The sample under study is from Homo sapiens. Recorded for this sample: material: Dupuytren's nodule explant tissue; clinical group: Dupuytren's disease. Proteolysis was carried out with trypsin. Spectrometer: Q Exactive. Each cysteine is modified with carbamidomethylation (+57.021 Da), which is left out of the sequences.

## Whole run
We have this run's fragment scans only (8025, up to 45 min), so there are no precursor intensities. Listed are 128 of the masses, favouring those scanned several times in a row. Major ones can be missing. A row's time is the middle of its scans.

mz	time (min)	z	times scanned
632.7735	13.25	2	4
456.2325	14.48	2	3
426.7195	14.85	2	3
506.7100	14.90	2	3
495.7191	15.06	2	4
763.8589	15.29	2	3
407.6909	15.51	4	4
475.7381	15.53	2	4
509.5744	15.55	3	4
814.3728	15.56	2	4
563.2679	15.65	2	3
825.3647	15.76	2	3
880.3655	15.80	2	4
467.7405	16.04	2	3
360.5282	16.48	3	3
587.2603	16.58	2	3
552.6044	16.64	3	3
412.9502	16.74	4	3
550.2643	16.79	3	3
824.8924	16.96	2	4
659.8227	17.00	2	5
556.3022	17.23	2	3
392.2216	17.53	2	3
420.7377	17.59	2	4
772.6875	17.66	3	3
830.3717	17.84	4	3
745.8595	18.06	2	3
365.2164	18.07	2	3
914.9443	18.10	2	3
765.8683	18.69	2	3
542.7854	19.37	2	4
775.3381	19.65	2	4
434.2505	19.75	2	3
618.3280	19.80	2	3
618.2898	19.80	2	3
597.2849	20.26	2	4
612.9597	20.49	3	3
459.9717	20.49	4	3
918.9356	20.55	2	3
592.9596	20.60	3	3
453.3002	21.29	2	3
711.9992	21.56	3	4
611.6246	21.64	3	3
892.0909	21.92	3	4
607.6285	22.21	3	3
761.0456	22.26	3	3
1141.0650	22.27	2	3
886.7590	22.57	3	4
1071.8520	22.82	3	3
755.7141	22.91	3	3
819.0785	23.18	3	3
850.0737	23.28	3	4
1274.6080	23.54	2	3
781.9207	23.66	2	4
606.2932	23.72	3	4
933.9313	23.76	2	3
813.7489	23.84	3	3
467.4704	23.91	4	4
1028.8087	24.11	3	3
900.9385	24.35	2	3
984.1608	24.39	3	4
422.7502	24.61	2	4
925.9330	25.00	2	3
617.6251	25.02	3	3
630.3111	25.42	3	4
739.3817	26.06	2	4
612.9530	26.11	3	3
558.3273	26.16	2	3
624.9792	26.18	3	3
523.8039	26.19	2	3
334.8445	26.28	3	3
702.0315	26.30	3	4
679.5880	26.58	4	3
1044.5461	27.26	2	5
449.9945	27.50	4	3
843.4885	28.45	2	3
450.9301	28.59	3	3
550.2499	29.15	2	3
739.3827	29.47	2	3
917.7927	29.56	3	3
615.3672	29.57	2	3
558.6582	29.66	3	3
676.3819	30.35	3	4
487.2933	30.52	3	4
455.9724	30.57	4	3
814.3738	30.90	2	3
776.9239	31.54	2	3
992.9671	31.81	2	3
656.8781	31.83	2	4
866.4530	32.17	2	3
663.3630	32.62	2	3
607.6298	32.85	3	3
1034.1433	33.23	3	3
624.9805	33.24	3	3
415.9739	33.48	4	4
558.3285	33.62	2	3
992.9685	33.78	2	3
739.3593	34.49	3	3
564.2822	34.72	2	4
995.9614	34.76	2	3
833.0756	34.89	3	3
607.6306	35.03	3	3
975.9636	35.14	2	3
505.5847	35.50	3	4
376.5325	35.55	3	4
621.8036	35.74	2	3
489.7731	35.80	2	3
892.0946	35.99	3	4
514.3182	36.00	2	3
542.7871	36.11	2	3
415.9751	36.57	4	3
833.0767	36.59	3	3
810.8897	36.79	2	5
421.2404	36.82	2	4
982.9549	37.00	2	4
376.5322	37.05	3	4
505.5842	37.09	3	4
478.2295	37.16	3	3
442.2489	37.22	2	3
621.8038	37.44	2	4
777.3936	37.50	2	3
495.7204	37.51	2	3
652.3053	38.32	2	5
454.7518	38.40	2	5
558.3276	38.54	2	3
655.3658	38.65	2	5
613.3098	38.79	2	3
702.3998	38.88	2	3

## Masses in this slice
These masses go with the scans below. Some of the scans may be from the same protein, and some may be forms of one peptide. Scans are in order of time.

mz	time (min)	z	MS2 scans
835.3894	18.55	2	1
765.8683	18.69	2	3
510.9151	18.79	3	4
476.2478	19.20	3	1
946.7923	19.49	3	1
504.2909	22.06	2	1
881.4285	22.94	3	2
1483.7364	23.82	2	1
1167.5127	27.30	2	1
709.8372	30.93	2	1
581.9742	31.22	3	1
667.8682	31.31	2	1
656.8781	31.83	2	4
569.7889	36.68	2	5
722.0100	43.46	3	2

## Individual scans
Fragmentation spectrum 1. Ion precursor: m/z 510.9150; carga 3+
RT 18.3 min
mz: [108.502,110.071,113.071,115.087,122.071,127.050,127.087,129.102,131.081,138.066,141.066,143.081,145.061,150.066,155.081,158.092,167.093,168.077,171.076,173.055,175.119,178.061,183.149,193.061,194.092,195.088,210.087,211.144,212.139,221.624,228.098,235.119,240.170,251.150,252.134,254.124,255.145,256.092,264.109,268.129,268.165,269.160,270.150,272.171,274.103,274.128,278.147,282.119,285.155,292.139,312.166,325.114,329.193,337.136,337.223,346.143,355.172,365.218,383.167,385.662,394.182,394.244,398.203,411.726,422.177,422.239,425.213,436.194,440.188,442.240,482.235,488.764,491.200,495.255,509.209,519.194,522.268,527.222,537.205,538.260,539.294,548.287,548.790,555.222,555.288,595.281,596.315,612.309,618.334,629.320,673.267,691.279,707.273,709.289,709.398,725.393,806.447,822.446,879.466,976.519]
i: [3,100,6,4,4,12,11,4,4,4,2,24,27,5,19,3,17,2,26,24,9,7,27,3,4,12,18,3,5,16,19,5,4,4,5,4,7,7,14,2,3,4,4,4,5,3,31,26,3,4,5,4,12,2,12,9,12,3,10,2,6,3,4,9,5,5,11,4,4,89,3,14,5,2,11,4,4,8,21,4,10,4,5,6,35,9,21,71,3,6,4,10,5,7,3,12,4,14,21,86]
Best hit: DGTSGHPGPIGP(ox)P(ox)GPR
Chance of being right: 75%
Protein: Collagen alpha-1(III) chain (COL3A1, P02461), if the peptide is right
Interpreted peaks: {"175.119": "y1", "272.171": "y2", "329.193": "y3", "442.240": "y4", "221.624": "y4 2+", "555.288": "y5", "278.147": "y5 2+", "612.309": "y6", "725.393": "y7", "822.446": "y8", "411.726": "y8 2+", "879.466": "y9", "976.519": "y10", "488.764": "y10 2+", "629.320": "y13 2+", "173.055": "b2", "274.103": "b3", "709.289": "b8", "158.092": "y1-NH3", "255.145": "y2-NH3", "312.166": "y3-NH3", "425.213": "y4-NH3", "538.260": "y5-NH3", "595.281": "y6-NH3", "256.092": "b3-H2O", "537.205": "b6-H2O", "691.279": "b8-H2O", "346.143": "b8-H2O 2+", "145.061": "a2", "127.087": "internal PG-CO", "143.081": "internal GP(ox)-CO", "155.081": "internal PG", "167.093": "internal GH-CO", "171.076": "internal GP(ox)", "183.149": "internal PI-CO", "195.088": "internal GH", "211.144": "internal PI", "235.119": "internal HP", "252.134": "internal PGP", "264.109": "internal SGH-H2O", "268.129": "internal P(ox)GP", "268.165": "internal GPI", "282.119": "internal SGH", "292.139": "internal GHP", "365.218": "internal PGPI", "383.167": "internal TSGH", "422.239": "internal PGPIG", "110.071": "imm. H"}

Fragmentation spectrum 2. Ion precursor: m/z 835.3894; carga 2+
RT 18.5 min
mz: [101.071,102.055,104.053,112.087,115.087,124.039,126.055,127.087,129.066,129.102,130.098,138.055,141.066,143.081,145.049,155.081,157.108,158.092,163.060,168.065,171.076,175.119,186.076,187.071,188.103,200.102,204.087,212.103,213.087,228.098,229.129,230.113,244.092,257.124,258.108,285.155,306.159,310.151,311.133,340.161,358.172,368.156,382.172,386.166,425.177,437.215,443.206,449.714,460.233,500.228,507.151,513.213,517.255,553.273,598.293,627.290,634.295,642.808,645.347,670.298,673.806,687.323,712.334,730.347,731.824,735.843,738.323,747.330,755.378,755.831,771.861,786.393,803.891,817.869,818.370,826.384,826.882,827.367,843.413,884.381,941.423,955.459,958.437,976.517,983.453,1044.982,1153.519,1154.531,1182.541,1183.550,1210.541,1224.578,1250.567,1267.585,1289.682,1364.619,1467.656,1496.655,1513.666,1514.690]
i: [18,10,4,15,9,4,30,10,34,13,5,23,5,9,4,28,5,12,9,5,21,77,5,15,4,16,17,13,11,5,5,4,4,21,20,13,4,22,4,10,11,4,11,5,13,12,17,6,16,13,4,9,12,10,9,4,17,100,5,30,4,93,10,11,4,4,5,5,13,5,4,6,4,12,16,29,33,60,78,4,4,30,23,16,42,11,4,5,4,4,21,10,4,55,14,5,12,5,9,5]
Best hit: GAAGEP(ox)GRDGVP(ox)GGPGMR
Chance of being right: 75%
Protein: Collagen alpha-1(III) chain (COL3A1, P02461), if the peptide is right
Interpreted peaks: {"175.119": "y1", "306.159": "y2", "460.233": "y4", "517.255": "y5", "687.323": "y7", "786.393": "y8", "843.413": "y9", "958.437": "y10", "642.808": "y13 2+", "735.843": "y15 2+", "129.066": "b2", "200.102": "b3", "257.124": "b4", "386.166": "b5", "712.334": "b8", "827.367": "b9", "884.381": "b10", "983.453": "b11", "1153.519": "b13", "1210.541": "b14", "1364.619": "b16", "157.108": "y1-H2O", "158.092": "y1-NH3", "443.206": "y4-NH3", "500.228": "y5-NH3", "670.298": "y7-NH3", "1154.531": "y12-NH3", "1267.585": "y13-NH3", "634.295": "y13-NH3 2+", "368.156": "b5-H2O", "673.806": "b16-H2O 2+", "101.071": "a2", "229.129": "a4", "358.172": "a5", "955.459": "a11", "1182.541": "a14", "826.384": "precursor-H2O 2+", "826.882": "precursor-NH3 2+", "115.087": "internal AA-CO", "127.087": "internal GP-CO", "143.081": "internal AA", "155.081": "internal GP", "171.076": "internal P(ox)G", "187.071": "internal GE", "212.103": "internal GGP", "228.098": "internal P(ox)GG", "258.108": "internal AGE", "382.172": "internal P(ox)GGPG", "513.213": "internal P(ox)GGPGM", "598.293": "internal P(ox)GRDGV", "102.055": "imm. E", "104.053": "imm. M", "112.087": "imm. R-NH3", "1183.550": "a14 isotope"}

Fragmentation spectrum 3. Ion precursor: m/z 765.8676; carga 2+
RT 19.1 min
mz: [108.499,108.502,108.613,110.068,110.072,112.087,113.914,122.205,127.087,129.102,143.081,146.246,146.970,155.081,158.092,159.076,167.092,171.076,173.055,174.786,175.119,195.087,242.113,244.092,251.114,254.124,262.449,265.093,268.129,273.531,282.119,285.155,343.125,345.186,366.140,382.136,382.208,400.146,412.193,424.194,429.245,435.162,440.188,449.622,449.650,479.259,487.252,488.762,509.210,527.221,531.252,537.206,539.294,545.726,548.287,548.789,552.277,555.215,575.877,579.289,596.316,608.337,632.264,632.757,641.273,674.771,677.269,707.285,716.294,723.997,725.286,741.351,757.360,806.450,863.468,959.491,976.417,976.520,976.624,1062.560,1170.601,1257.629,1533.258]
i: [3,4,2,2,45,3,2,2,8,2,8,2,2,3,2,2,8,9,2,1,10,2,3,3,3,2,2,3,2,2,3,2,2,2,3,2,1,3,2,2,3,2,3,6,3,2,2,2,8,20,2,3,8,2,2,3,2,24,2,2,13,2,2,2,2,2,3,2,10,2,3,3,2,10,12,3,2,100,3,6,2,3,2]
Best hit: DGTSGHP(ox)GPIGPP(ox)GPR
Chance of being right: 45%
Lower-ranked matches: DGTSGHP(ox)GPIGPPGP(ox)R - 25%
These differ only in where the modification sits.
Protein: Collagen alpha-1(III) chain (COL3A1, P02461), if the peptide is right
Interpreted peaks, assuming the first: {"175.119": "y1", "539.294": "y5", "596.316": "y6", "806.450": "y8", "863.468": "y9", "976.520": "y10", "488.762": "y10 2+", "1170.601": "y12", "1257.629": "y13", "173.055": "b2", "555.215": "b6", "725.286": "b8", "158.092": "y1-NH3", "579.289": "y6-NH3", "959.491": "y10-NH3", "343.125": "b4-H2O", "400.146": "b5-H2O", "537.206": "b6-H2O", "527.221": "a6", "757.360": "precursor-NH3 2+", "127.087": "internal GP-CO", "143.081": "internal P(ox)G-CO", "155.081": "internal GP", "159.076": "internal GT", "167.092": "internal GH-CO", "171.076": "internal P(ox)G", "195.087": "internal GH", "251.114": "internal HP(ox)", "268.129": "internal P(ox)GP", "282.119": "internal SGH", "110.072": "imm. H", "112.087": "imm. R-NH3"}

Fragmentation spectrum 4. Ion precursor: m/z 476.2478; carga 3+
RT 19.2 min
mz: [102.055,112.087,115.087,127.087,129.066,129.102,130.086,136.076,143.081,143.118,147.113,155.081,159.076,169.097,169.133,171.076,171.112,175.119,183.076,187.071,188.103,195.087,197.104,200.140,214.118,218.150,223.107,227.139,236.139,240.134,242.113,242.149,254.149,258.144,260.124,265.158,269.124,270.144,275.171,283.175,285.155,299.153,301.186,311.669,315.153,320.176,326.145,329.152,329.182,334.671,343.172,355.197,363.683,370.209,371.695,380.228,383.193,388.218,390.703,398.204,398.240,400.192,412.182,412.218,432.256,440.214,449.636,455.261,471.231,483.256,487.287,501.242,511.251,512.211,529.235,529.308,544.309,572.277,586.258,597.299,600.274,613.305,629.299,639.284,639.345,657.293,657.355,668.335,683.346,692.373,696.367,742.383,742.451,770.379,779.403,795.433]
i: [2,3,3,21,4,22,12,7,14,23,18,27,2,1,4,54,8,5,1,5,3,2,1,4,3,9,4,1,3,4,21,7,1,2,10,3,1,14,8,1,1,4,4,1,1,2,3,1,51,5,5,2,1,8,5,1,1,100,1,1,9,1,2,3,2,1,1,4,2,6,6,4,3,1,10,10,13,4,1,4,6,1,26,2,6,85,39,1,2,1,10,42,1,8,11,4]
Best hit: GERGEAGIP(ox)GVP(ox)GAK
Chance of being right: 90%
Protein: Collagen alpha-1(III) chain (COL3A1, P02461)
Interpreted peaks: {"147.113": "y1", "218.150": "y2", "275.171": "y3", "388.218": "y4", "487.287": "y5", "544.309": "y6", "657.355": "y7", "329.182": "y7 2+", "187.071": "b2", "343.172": "b3", "400.192": "b4", "529.235": "b5", "600.274": "b6", "657.293": "b7", "329.152": "b7 2+", "770.379": "b8", "129.102": "y1-H2O", "130.086": "y1-NH3", "200.140": "y2-H2O", "258.144": "y3-NH3", "370.209": "y4-H2O", "326.145": "b3-NH3", "512.211": "b5-NH3", "639.284": "b7-H2O", "511.251": "b11-H2O 2+", "159.076": "a2", "501.242": "a5", "572.277": "a6", "629.299": "a7", "742.383": "a8", "129.066": "internal AG", "143.081": "internal P(ox)G-CO", "143.118": "internal GI-CO", "171.076": "internal P(ox)G", "171.112": "internal GI", "227.139": "internal IP(ox)", "242.113": "internal P(ox)GA", "242.149": "internal AGI", "270.144": "internal P(ox)GV", "355.197": "internal AGIP(ox)", "383.193": "internal P(ox)GVP(ox)", "440.214": "internal P(ox)GVP(ox)G", "102.055": "imm. E", "112.087": "imm. R-NH3"}

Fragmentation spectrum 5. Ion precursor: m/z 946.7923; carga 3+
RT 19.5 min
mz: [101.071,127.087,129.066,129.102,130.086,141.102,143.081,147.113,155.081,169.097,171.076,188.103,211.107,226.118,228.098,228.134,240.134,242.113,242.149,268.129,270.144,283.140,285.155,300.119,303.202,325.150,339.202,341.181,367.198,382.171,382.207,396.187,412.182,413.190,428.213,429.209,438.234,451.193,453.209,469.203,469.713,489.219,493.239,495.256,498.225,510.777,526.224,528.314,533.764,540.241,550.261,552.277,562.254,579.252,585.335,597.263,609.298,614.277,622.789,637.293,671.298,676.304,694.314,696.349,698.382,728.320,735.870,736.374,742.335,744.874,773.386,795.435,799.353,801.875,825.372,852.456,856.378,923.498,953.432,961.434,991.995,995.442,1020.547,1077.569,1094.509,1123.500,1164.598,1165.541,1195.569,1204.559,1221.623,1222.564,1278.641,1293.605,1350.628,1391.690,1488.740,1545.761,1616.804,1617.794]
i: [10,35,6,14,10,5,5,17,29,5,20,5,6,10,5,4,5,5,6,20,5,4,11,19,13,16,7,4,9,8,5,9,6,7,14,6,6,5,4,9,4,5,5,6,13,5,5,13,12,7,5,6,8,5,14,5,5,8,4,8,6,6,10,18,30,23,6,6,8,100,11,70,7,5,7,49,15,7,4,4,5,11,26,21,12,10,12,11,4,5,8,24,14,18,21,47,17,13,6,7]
Best hit: no confident match

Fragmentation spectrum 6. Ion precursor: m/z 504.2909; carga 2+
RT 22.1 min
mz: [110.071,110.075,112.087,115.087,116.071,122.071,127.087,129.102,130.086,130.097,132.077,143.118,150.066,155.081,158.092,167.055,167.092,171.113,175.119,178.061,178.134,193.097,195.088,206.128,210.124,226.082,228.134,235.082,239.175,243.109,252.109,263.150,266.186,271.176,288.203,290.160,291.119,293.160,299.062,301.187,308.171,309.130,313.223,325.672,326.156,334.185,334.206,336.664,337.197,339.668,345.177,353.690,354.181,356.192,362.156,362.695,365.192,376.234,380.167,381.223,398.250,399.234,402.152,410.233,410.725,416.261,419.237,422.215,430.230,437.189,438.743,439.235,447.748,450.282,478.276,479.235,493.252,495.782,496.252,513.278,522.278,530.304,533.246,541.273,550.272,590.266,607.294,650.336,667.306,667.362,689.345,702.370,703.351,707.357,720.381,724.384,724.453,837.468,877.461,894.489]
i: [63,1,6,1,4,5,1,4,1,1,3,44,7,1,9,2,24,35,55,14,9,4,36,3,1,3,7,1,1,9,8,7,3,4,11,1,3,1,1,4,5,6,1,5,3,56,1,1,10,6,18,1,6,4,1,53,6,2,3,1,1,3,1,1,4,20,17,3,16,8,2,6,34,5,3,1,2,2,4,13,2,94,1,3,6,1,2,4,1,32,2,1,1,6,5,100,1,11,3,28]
Best hit: LGLGHNQIR
Chance of being right: 99%
Protein: Biglycan (BGN, P21810)
Interpreted peaks: {"175.119": "y1", "288.203": "y2", "416.261": "y3", "530.304": "y4", "667.362": "y5", "334.185": "y5 2+", "724.384": "y6", "362.695": "y6 2+", "837.468": "y7", "419.237": "y7 2+", "894.489": "y8", "447.748": "y8 2+", "171.113": "b2", "478.276": "b5", "720.381": "b7", "158.092": "y1-NH3", "271.176": "y2-NH3", "398.250": "y3-H2O", "399.234": "y3-NH3", "513.278": "y4-NH3", "650.336": "y5-NH3", "325.672": "y5-NH3 2+", "707.357": "y6-NH3", "354.181": "y6-NH3 2+", "410.725": "y7-NH3 2+", "877.461": "y8-NH3", "439.235": "y8-NH3 2+", "266.186": "b3-H2O", "702.370": "b7-H2O", "703.351": "b7-NH3", "143.118": "a2", "450.282": "a5", "495.782": "precursor-NH3 2+", "167.092": "internal GH-CO", "195.088": "internal GH", "228.134": "internal GLG", "243.109": "internal NQ", "252.109": "internal HN", "308.171": "internal LGH", "309.130": "internal GHN", "356.192": "internal NQI", "365.192": "internal GLGH", "380.167": "internal HNQ", "422.215": "internal LGHN", "437.189": "internal GHNQ", "493.252": "internal HNQI", "110.071": "imm. H", "112.087": "imm. R-NH3"}

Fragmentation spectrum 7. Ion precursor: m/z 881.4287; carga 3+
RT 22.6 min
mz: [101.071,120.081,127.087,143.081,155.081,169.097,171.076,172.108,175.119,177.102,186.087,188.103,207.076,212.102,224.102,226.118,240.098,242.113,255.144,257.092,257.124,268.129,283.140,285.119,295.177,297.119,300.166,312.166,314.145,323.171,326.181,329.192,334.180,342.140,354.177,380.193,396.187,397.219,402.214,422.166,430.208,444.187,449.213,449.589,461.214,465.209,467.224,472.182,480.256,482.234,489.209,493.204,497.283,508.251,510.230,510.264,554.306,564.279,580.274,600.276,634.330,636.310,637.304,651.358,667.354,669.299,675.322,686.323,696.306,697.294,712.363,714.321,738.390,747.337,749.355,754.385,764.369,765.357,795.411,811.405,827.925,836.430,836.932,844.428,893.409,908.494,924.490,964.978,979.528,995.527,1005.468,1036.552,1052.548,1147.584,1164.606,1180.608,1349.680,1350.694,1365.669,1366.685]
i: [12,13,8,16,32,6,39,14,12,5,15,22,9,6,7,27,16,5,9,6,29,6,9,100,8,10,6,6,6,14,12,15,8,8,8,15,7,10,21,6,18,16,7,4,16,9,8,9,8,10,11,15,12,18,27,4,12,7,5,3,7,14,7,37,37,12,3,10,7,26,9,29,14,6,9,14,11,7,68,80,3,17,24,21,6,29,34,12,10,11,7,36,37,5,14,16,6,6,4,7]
Best hit: GFP(ox)GNPGAPGSP(ox)GPAGQQGAIGSPGPAGPR
Chance of being right: 35%
Lower-ranked matches: GFP(ox)GNPGAP(ox)GSPGPAGQQGAIGSPGPAGPR - 35%
These differ only in where the modification sits.
Protein: Collagen alpha-1(III) chain (COL3A1, P02461), if the peptide is right
Interpreted peaks, assuming the first: {"175.119": "y1", "329.192": "y3", "497.283": "y5", "554.306": "y6", "651.358": "y7", "326.181": "y7 2+", "738.390": "y8", "795.411": "y9", "908.494": "y10", "979.528": "y11", "1036.552": "y12", "1164.606": "y13", "1349.680": "y15", "844.428": "y19 2+", "964.978": "y22 2+", "489.209": "b5", "714.321": "b8", "255.144": "y2-NH3", "312.166": "y3-NH3", "480.256": "y5-NH3", "634.330": "y7-NH3", "510.264": "y12-NH3 2+", "1147.584": "y13-NH3", "472.182": "b5-NH3", "696.306": "b8-H2O", "697.294": "b8-NH3", "177.102": "a2", "461.214": "a5", "686.323": "a8", "224.102": "internal PGS-H2O", "226.118": "internal PGA", "242.113": "internal PGS", "257.124": "internal AGQ", "268.129": "internal P(ox)GP", "283.140": "internal GAPG", "285.119": "internal P(ox)GN", "314.145": "internal GQQ", "323.171": "internal PGAP", "354.177": "internal PAGQ", "380.193": "internal PGAPG", "396.187": "internal P(ox)GPAG", "467.224": "internal PGAPGS", "482.234": "internal PAGQQ", "510.230": "internal P(ox)GNPGA", "101.071": "imm. Q", "120.081": "imm. F", "1350.694": "y15 isotope"}

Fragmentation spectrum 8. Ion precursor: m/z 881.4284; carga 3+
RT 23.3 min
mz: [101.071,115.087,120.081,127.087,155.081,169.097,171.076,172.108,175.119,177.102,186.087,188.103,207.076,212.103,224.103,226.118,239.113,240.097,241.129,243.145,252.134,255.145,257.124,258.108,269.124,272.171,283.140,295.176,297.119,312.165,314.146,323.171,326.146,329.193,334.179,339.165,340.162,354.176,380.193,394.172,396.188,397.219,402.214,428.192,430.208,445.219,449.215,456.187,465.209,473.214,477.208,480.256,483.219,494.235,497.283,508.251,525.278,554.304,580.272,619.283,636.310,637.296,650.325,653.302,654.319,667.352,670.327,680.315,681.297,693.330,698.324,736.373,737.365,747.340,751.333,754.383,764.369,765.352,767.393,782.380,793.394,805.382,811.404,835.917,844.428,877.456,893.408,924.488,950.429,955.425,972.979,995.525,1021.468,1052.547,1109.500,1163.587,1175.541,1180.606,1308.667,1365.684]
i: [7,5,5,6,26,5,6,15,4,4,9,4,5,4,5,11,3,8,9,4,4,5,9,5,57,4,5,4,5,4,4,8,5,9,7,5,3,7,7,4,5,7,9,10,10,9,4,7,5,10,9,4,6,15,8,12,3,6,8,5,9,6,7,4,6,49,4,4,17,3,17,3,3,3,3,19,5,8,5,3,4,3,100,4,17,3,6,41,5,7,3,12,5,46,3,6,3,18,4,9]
Best hit: GFPGNPGAP(ox)GSPGPAGQQGAIGSP(ox)GPAGPR
Chance of being right: 70%
Protein: Collagen alpha-1(III) chain (COL3A1, P02461), if the peptide is right
Interpreted peaks: {"175.119": "y1", "272.171": "y2", "329.193": "y3", "497.283": "y5", "554.304": "y6", "667.352": "y7", "334.179": "y7 2+", "754.383": "y8", "811.404": "y9", "924.488": "y10", "995.525": "y11", "1052.547": "y12", "1180.606": "y13", "1308.667": "y14", "1365.684": "y15", "767.393": "y17 2+", "844.428": "y19 2+", "972.979": "y22 2+", "473.214": "b5", "698.324": "b8", "955.425": "b11", "1109.500": "b13", "255.145": "y2-NH3", "312.165": "y3-NH3", "480.256": "y5-NH3", "650.325": "y7-NH3", "736.373": "y8-H2O", "793.394": "y9-H2O", "1163.587": "y13-NH3", "835.917": "y19-NH3 2+", "456.187": "b5-NH3", "680.315": "b8-H2O", "681.297": "b8-NH3", "177.102": "a2", "445.219": "a5", "670.327": "a8", "127.087": "internal PG-CO", "155.081": "internal PG", "169.097": "internal PA", "171.076": "internal P(ox)G", "186.087": "internal GQ", "212.103": "internal NP", "226.118": "internal PGA", "240.097": "internal P(ox)GS-H2O", "252.134": "internal PGP", "257.124": "internal QQ", "258.108": "internal P(ox)GS", "269.124": "internal PGN", "283.140": "internal GPAG", "314.146": "internal GQQ", "323.171": "internal PGPA", "326.146": "internal GNPG", "339.165": "internal PGAP(ox)", "340.162": "internal NPGA", "354.176": "internal PAGQ", "380.193": "internal PGPAG", "396.188": "internal PGAP(ox)G", "483.219": "internal PGAP(ox)GS", "494.235": "internal PGNPGA", "508.251": "internal PGPAGQ", "101.071": "imm. Q", "120.081": "imm. F"}

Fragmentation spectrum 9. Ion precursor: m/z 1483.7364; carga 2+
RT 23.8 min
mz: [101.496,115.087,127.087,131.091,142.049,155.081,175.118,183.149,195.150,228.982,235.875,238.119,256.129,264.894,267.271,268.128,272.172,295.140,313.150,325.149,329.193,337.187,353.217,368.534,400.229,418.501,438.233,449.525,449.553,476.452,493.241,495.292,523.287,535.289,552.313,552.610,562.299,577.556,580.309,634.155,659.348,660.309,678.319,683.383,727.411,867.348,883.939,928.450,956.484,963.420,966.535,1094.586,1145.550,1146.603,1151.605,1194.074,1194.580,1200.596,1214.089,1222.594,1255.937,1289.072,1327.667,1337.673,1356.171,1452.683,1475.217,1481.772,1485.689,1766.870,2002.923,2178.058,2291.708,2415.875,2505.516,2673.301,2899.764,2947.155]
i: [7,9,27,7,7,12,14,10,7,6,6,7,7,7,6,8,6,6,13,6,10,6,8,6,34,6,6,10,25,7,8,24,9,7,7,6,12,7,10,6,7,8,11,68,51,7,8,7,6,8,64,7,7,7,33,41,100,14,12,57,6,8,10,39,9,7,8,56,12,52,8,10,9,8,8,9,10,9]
Best hit: not identified

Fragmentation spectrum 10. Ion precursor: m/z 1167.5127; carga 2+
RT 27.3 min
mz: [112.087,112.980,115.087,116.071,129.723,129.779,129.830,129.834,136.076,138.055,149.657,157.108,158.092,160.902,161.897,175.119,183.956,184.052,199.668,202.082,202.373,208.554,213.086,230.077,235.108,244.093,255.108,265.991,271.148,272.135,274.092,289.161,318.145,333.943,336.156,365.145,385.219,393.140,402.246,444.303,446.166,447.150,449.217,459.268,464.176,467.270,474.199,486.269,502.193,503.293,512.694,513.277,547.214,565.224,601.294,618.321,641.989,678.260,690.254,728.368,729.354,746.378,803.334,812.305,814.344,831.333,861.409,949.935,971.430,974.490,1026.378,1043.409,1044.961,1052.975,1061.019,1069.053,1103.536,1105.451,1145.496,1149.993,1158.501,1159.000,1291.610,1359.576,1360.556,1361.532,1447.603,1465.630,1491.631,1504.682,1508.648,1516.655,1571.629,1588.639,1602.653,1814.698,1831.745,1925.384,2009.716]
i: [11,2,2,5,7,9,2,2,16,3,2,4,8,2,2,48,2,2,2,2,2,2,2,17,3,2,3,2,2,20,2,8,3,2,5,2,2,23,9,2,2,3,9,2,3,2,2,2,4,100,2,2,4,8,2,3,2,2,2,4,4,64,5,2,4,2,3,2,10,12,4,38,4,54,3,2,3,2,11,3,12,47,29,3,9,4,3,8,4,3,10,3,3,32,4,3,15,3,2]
Best hit: NDYATMLPDSTEIDQDTINR with a sodium ion in place of a proton (+21.982 Da) (unlocalised)
Chance of being right: 90%
Protein: Collagen alpha-2(VI) chain (COL6A2, P12110)
Interpreted peaks: {"175.119": "y1", "289.161": "y2", "402.246": "y3", "503.293": "y4", "618.321": "y5", "746.378": "y6", "861.409": "y7", "974.490": "y8", "1103.536": "y9", "1291.610": "y11", "1052.975": "y18 2+", "230.077": "b2", "393.140": "b3", "464.176": "b4", "565.224": "b5", "1043.409": "b9", "1588.639": "b14", "157.108": "y1-H2O", "158.092": "y1-NH3", "272.135": "y2-NH3", "385.219": "y3-NH3", "486.269": "y4-NH3", "601.294": "y5-NH3", "728.368": "y6-H2O", "729.354": "y6-NH3", "1508.648": "y13-NH3", "446.166": "b4-H2O", "447.150": "b4-NH3", "547.214": "b5-H2O", "678.260": "b6-H2O", "1026.378": "b9-NH3", "1571.629": "b14-NH3", "1814.698": "b16-NH3", "202.082": "a2", "365.145": "a3", "1158.501": "precursor-H2O 2+", "1159.000": "precursor-NH3 2+", "235.108": "internal YA", "244.093": "internal DQ", "318.145": "internal YAT-H2O", "336.156": "internal YAT", "112.087": "imm. R-NH3", "136.076": "imm. Y"}

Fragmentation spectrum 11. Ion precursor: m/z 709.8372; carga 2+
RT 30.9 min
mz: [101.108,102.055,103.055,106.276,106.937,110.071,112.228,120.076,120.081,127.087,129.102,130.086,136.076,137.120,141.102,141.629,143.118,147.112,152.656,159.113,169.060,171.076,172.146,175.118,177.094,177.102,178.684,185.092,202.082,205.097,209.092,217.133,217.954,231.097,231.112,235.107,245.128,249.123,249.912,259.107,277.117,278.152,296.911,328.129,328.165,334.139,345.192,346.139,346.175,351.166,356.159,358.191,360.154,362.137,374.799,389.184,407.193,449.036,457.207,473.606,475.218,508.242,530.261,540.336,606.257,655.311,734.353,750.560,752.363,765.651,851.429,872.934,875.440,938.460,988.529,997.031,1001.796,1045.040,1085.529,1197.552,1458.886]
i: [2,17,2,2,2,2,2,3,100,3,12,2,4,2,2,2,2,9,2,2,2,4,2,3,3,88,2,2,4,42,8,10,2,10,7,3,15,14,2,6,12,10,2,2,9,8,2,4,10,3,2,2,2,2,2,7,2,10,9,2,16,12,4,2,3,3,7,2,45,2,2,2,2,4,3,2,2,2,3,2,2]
Best hit: GFEFSVPFTEMK
Chance of being right: 99%
Protein: Tenascin-X (TNXB, P22105)
Interpreted peaks: {"147.112": "y1", "278.152": "y2", "407.193": "y3", "508.242": "y4", "655.311": "y5", "752.363": "y6", "851.429": "y7", "938.460": "y8", "1085.529": "y9", "205.097": "b2", "334.139": "b3", "129.102": "y1-H2O", "130.086": "y1-NH3", "389.184": "y3-H2O", "734.353": "y6-H2O", "1197.552": "y10-NH3", "177.102": "a2", "217.133": "internal PF-CO", "231.097": "internal TE", "231.112": "internal FT-H2O", "235.107": "internal FS", "245.128": "internal PF", "249.123": "internal FT", "259.107": "internal FE-H2O", "277.117": "internal FE", "328.165": "internal PFT-H2O", "346.175": "internal PFT", "362.137": "internal TEM", "475.218": "internal PFTE", "606.257": "internal PFTEM", "101.108": "imm. K", "102.055": "imm. E", "120.081": "imm. F"}

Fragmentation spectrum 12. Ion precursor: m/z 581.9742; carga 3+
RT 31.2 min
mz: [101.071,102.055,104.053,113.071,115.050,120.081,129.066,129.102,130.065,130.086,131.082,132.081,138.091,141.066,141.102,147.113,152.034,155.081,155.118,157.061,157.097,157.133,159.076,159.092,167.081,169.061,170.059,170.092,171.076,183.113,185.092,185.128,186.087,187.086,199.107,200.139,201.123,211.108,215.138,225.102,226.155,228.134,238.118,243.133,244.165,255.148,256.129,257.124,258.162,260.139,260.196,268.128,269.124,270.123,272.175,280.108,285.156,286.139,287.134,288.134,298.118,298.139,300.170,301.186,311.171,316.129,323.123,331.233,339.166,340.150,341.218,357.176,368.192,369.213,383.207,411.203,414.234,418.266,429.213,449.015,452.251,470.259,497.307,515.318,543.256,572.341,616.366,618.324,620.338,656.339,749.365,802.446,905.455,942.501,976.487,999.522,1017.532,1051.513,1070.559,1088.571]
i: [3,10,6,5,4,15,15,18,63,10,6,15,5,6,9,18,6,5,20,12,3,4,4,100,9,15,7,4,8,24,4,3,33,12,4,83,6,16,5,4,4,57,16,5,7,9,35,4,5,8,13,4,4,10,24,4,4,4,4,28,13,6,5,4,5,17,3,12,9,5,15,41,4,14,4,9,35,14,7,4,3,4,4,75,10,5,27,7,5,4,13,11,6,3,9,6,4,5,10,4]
Best hit: NLEWIAGGTWTPSALK
Chance of being right: 99%
Protein: Collagen alpha-2(VI) chain (COL6A2, P12110)
Interpreted peaks: {"147.113": "y1", "260.196": "y2", "331.233": "y3", "418.266": "y4", "515.318": "y5", "258.162": "y5 2+", "616.366": "y6", "802.446": "y7", "452.251": "y8 2+", "1017.532": "y10", "1088.571": "y11", "228.134": "b2", "357.176": "b3", "543.256": "b4", "656.339": "b5", "129.102": "y1-H2O", "130.086": "y1-NH3", "201.123": "y4-NH3 2+", "497.307": "y5-H2O", "300.170": "y6-NH3 2+", "942.501": "y9-H2O", "999.522": "y10-H2O", "1070.559": "y11-H2O", "211.108": "b2-NH3", "339.166": "b3-H2O", "340.150": "b3-NH3", "200.139": "a2", "101.071": "internal AG-CO", "115.050": "internal GG", "129.066": "internal AG", "131.082": "internal GT-CO", "141.066": "internal GT-H2O", "157.097": "internal PS-CO", "157.133": "internal IA-CO", "159.076": "internal GT", "167.081": "internal PS-H2O", "185.092": "internal PS", "185.128": "internal IA", "199.107": "internal TP", "215.138": "internal LE-CO", "238.118": "internal PSA-H2O", "243.133": "internal LE", "256.129": "internal PSA", "260.139": "internal TW-CO", "268.128": "internal TPS-H2O", "270.123": "internal TW-H2O", "286.139": "internal TPS", "287.134": "internal AGGT", "288.134": "internal TW", "298.118": "internal EW-H2O", "316.129": "internal EW", "369.213": "internal PSAL", "411.203": "internal LEW-H2O", "429.213": "internal LEW", "102.055": "imm. E", "159.092": "imm. W"}
Probable co-eluting peptide: GQAGVM(ox)GFPGPK, 2+, precursor 581.29. Ions: b2 186.087, y2 244.165, b3 257.124, y3 301.186, y7 749.365, y9 905.455, y10 976.487

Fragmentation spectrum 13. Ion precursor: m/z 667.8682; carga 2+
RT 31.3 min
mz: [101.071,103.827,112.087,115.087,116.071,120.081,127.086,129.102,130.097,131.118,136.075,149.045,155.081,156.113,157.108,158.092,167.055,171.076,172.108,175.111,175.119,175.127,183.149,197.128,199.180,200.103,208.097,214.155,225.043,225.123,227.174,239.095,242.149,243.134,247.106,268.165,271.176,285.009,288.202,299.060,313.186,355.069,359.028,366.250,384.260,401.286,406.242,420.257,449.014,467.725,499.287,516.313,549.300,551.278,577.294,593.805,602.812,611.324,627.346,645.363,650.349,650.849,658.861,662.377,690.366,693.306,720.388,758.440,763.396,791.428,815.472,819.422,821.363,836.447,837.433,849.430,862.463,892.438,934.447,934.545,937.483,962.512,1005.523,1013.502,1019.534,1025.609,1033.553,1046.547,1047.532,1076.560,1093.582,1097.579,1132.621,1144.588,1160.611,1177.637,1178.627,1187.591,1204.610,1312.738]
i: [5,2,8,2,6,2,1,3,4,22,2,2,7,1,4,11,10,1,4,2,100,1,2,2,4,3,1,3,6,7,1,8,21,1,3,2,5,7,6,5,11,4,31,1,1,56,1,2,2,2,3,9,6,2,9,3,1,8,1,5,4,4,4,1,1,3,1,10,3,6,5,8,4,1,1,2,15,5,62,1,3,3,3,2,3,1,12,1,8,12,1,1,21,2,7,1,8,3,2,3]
Best hit: IQAIELEDLLR and a sodium ion in place of a proton (+21.982 Da), position not fixed by the fragments
Chance of being right: 90%
Protein: Biglycan (BGN, P21810)
Interpreted peaks: {"175.119": "y1", "288.202": "y2", "401.286": "y3", "516.313": "y4", "758.440": "y6", "1093.582": "y9", "611.324": "y10 2+", "242.149": "b2", "313.186": "b3", "577.294": "b5", "819.422": "b7", "934.447": "b8", "1047.532": "b9", "1160.611": "b10", "157.108": "y1-H2O", "158.092": "y1-NH3", "271.176": "y2-NH3", "384.260": "y3-NH3", "499.287": "y4-NH3", "627.346": "y5-H2O", "892.438": "y7-NH3", "1005.523": "y8-NH3", "1076.560": "y9-NH3", "1204.610": "y10-NH3", "602.812": "y10-NH3 2+", "225.123": "b2-NH3", "214.155": "a2", "549.300": "a5", "791.428": "a7", "1019.534": "a9", "1132.621": "a10", "658.861": "precursor-H2O 2+", "172.108": "internal QA-CO", "199.180": "internal LL-CO", "200.103": "internal QA", "227.174": "internal LL", "243.134": "internal LE", "101.071": "imm. Q", "112.087": "imm. R-NH3"}

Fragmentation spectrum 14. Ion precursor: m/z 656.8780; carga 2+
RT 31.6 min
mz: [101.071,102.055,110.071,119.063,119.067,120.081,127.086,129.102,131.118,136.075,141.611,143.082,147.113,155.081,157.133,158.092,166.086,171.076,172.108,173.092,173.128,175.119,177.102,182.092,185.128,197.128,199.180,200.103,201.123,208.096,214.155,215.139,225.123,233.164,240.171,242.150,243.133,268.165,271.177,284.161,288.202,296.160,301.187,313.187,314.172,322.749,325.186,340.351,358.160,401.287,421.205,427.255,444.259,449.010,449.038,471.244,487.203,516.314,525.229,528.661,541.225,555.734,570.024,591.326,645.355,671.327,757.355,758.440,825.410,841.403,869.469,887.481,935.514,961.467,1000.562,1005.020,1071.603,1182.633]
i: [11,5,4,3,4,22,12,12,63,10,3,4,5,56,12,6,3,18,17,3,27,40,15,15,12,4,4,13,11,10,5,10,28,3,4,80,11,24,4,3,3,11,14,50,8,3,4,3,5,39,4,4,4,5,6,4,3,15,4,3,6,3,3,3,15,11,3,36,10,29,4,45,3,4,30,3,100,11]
Compared with scan 13, the neutral mass is about 21.98 Da lighter. Recurring here: scan 13's b2, b3, y1, y2, y3, y4 and y6. Shifted by that mass: scan 13's y9 to 1071.603.
Best hit: IQAIELEDLLR
Chance of being right: 99%
Protein: Biglycan (BGN, P21810)
Interpreted peaks: {"175.119": "y1", "288.202": "y2", "401.287": "y3", "516.314": "y4", "645.355": "y5", "758.440": "y6", "887.481": "y7", "1000.562": "y8", "1071.603": "y9", "242.150": "b2", "313.187": "b3", "158.092": "y1-NH3", "271.177": "y2-NH3", "869.469": "y7-H2O", "1182.633": "y10-NH3", "591.326": "y10-H2O 2+", "225.123": "b2-NH3", "296.160": "b3-NH3", "214.155": "a2", "157.133": "internal AI-CO", "172.108": "internal QA-CO", "185.128": "internal AI", "200.103": "internal QA", "215.139": "internal IE-CO", "243.133": "internal IE", "314.172": "internal AIE", "358.160": "internal LED", "427.255": "internal AIEL", "471.244": "internal LEDL", "487.203": "internal ELED", "101.071": "imm. Q", "102.055": "imm. E"}

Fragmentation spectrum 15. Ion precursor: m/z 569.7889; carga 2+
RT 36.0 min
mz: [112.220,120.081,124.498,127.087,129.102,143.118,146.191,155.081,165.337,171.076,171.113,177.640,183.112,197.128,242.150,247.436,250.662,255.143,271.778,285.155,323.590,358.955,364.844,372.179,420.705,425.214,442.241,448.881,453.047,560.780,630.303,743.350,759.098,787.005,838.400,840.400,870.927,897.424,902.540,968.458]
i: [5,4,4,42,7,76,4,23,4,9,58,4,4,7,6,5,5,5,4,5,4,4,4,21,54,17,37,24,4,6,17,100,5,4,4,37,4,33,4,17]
Best hit: GLAGPP(ox)GMP(ox)GPR
Chance of being right: 70%
Protein: Collagen alpha-1(III) chain (COL3A1, P02461), if the peptide is right
Interpreted peaks: {"442.241": "y4", "630.303": "y6", "743.350": "y7", "372.179": "y7 2+", "840.400": "y8", "420.705": "y8 2+", "897.424": "y9", "968.458": "y10", "171.113": "b2", "242.150": "b3", "255.143": "y2-NH3", "425.214": "y4-NH3", "143.118": "a2", "560.780": "precursor-H2O 2+", "127.087": "internal GP-CO", "155.081": "internal GP", "171.076": "internal P(ox)G"}

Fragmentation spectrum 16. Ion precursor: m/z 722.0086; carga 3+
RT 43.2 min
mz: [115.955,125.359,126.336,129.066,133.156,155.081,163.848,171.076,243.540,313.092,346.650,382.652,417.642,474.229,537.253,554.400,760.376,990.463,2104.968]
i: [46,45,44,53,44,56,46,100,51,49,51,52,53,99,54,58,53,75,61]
Best hit: GAAGPP(ox)GPP(ox)GAAGTP(ox)GLQGMP(ox)GER
Chance of being right: 30%
Protein: Collagen alpha-1(III) chain (COL3A1, P02461), if the peptide is right
Interpreted peaks: {"474.229": "y4", "537.253": "y10 2+", "129.066": "b2", "990.463": "b13"}

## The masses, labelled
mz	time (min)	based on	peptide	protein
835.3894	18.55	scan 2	GAAGEP(ox)GRDGVP(ox)GGPGMR (uncertain)	COL3A1, if the peptide is right
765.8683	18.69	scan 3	DGTSGHP(ox)GPIGPP(ox)GPR (only a guess)	COL3A1, if the peptide is right
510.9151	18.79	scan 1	DGTSGHPGPIGP(ox)P(ox)GPR (uncertain)	COL3A1, if the peptide is right
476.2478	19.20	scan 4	GERGEAGIP(ox)GVP(ox)GAK	COL3A1
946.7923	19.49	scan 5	unassigned	-
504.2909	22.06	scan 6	LGLGHNQIR	BGN
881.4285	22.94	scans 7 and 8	GFPGNPGAP(ox)GSPGPAGQQGAIGSP(ox)GPAGPR (uncertain)	COL3A1, if the peptide is right
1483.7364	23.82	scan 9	unassigned	-
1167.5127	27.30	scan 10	NDYATMLPDSTEIDQDTINR + a sodium ion in place of a proton (+21.982 Da) (site open)	COL6A2
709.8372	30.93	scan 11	GFEFSVPFTEMK	TNXB
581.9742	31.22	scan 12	NLEWIAGGTWTPSALK	COL6A2
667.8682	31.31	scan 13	IQAIELEDLLR plus a sodium ion in place of a proton (+21.982 Da), site not determined	BGN
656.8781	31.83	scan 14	IQAIELEDLLR	BGN
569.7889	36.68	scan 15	GLAGPP(ox)GMP(ox)GPR (uncertain)	COL3A1, if the peptide is right
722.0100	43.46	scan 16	GAAGPP(ox)GPP(ox)GAAGTP(ox)GLQGMP(ox)GER (only a guess)	COL3A1, if the peptide is right

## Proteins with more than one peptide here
- Scans 6, 13 and 14: 2 peptides of Biglycan (BGN, P21810). These scans cover residues 241-251 and 258-266 of its 368 residues.
- Scans 10 and 12: 2 peptides of Collagen alpha-2(VI) chain (COL6A2, P12110). These scans cover residues 214-233 and 693-708 of its 1019 residues.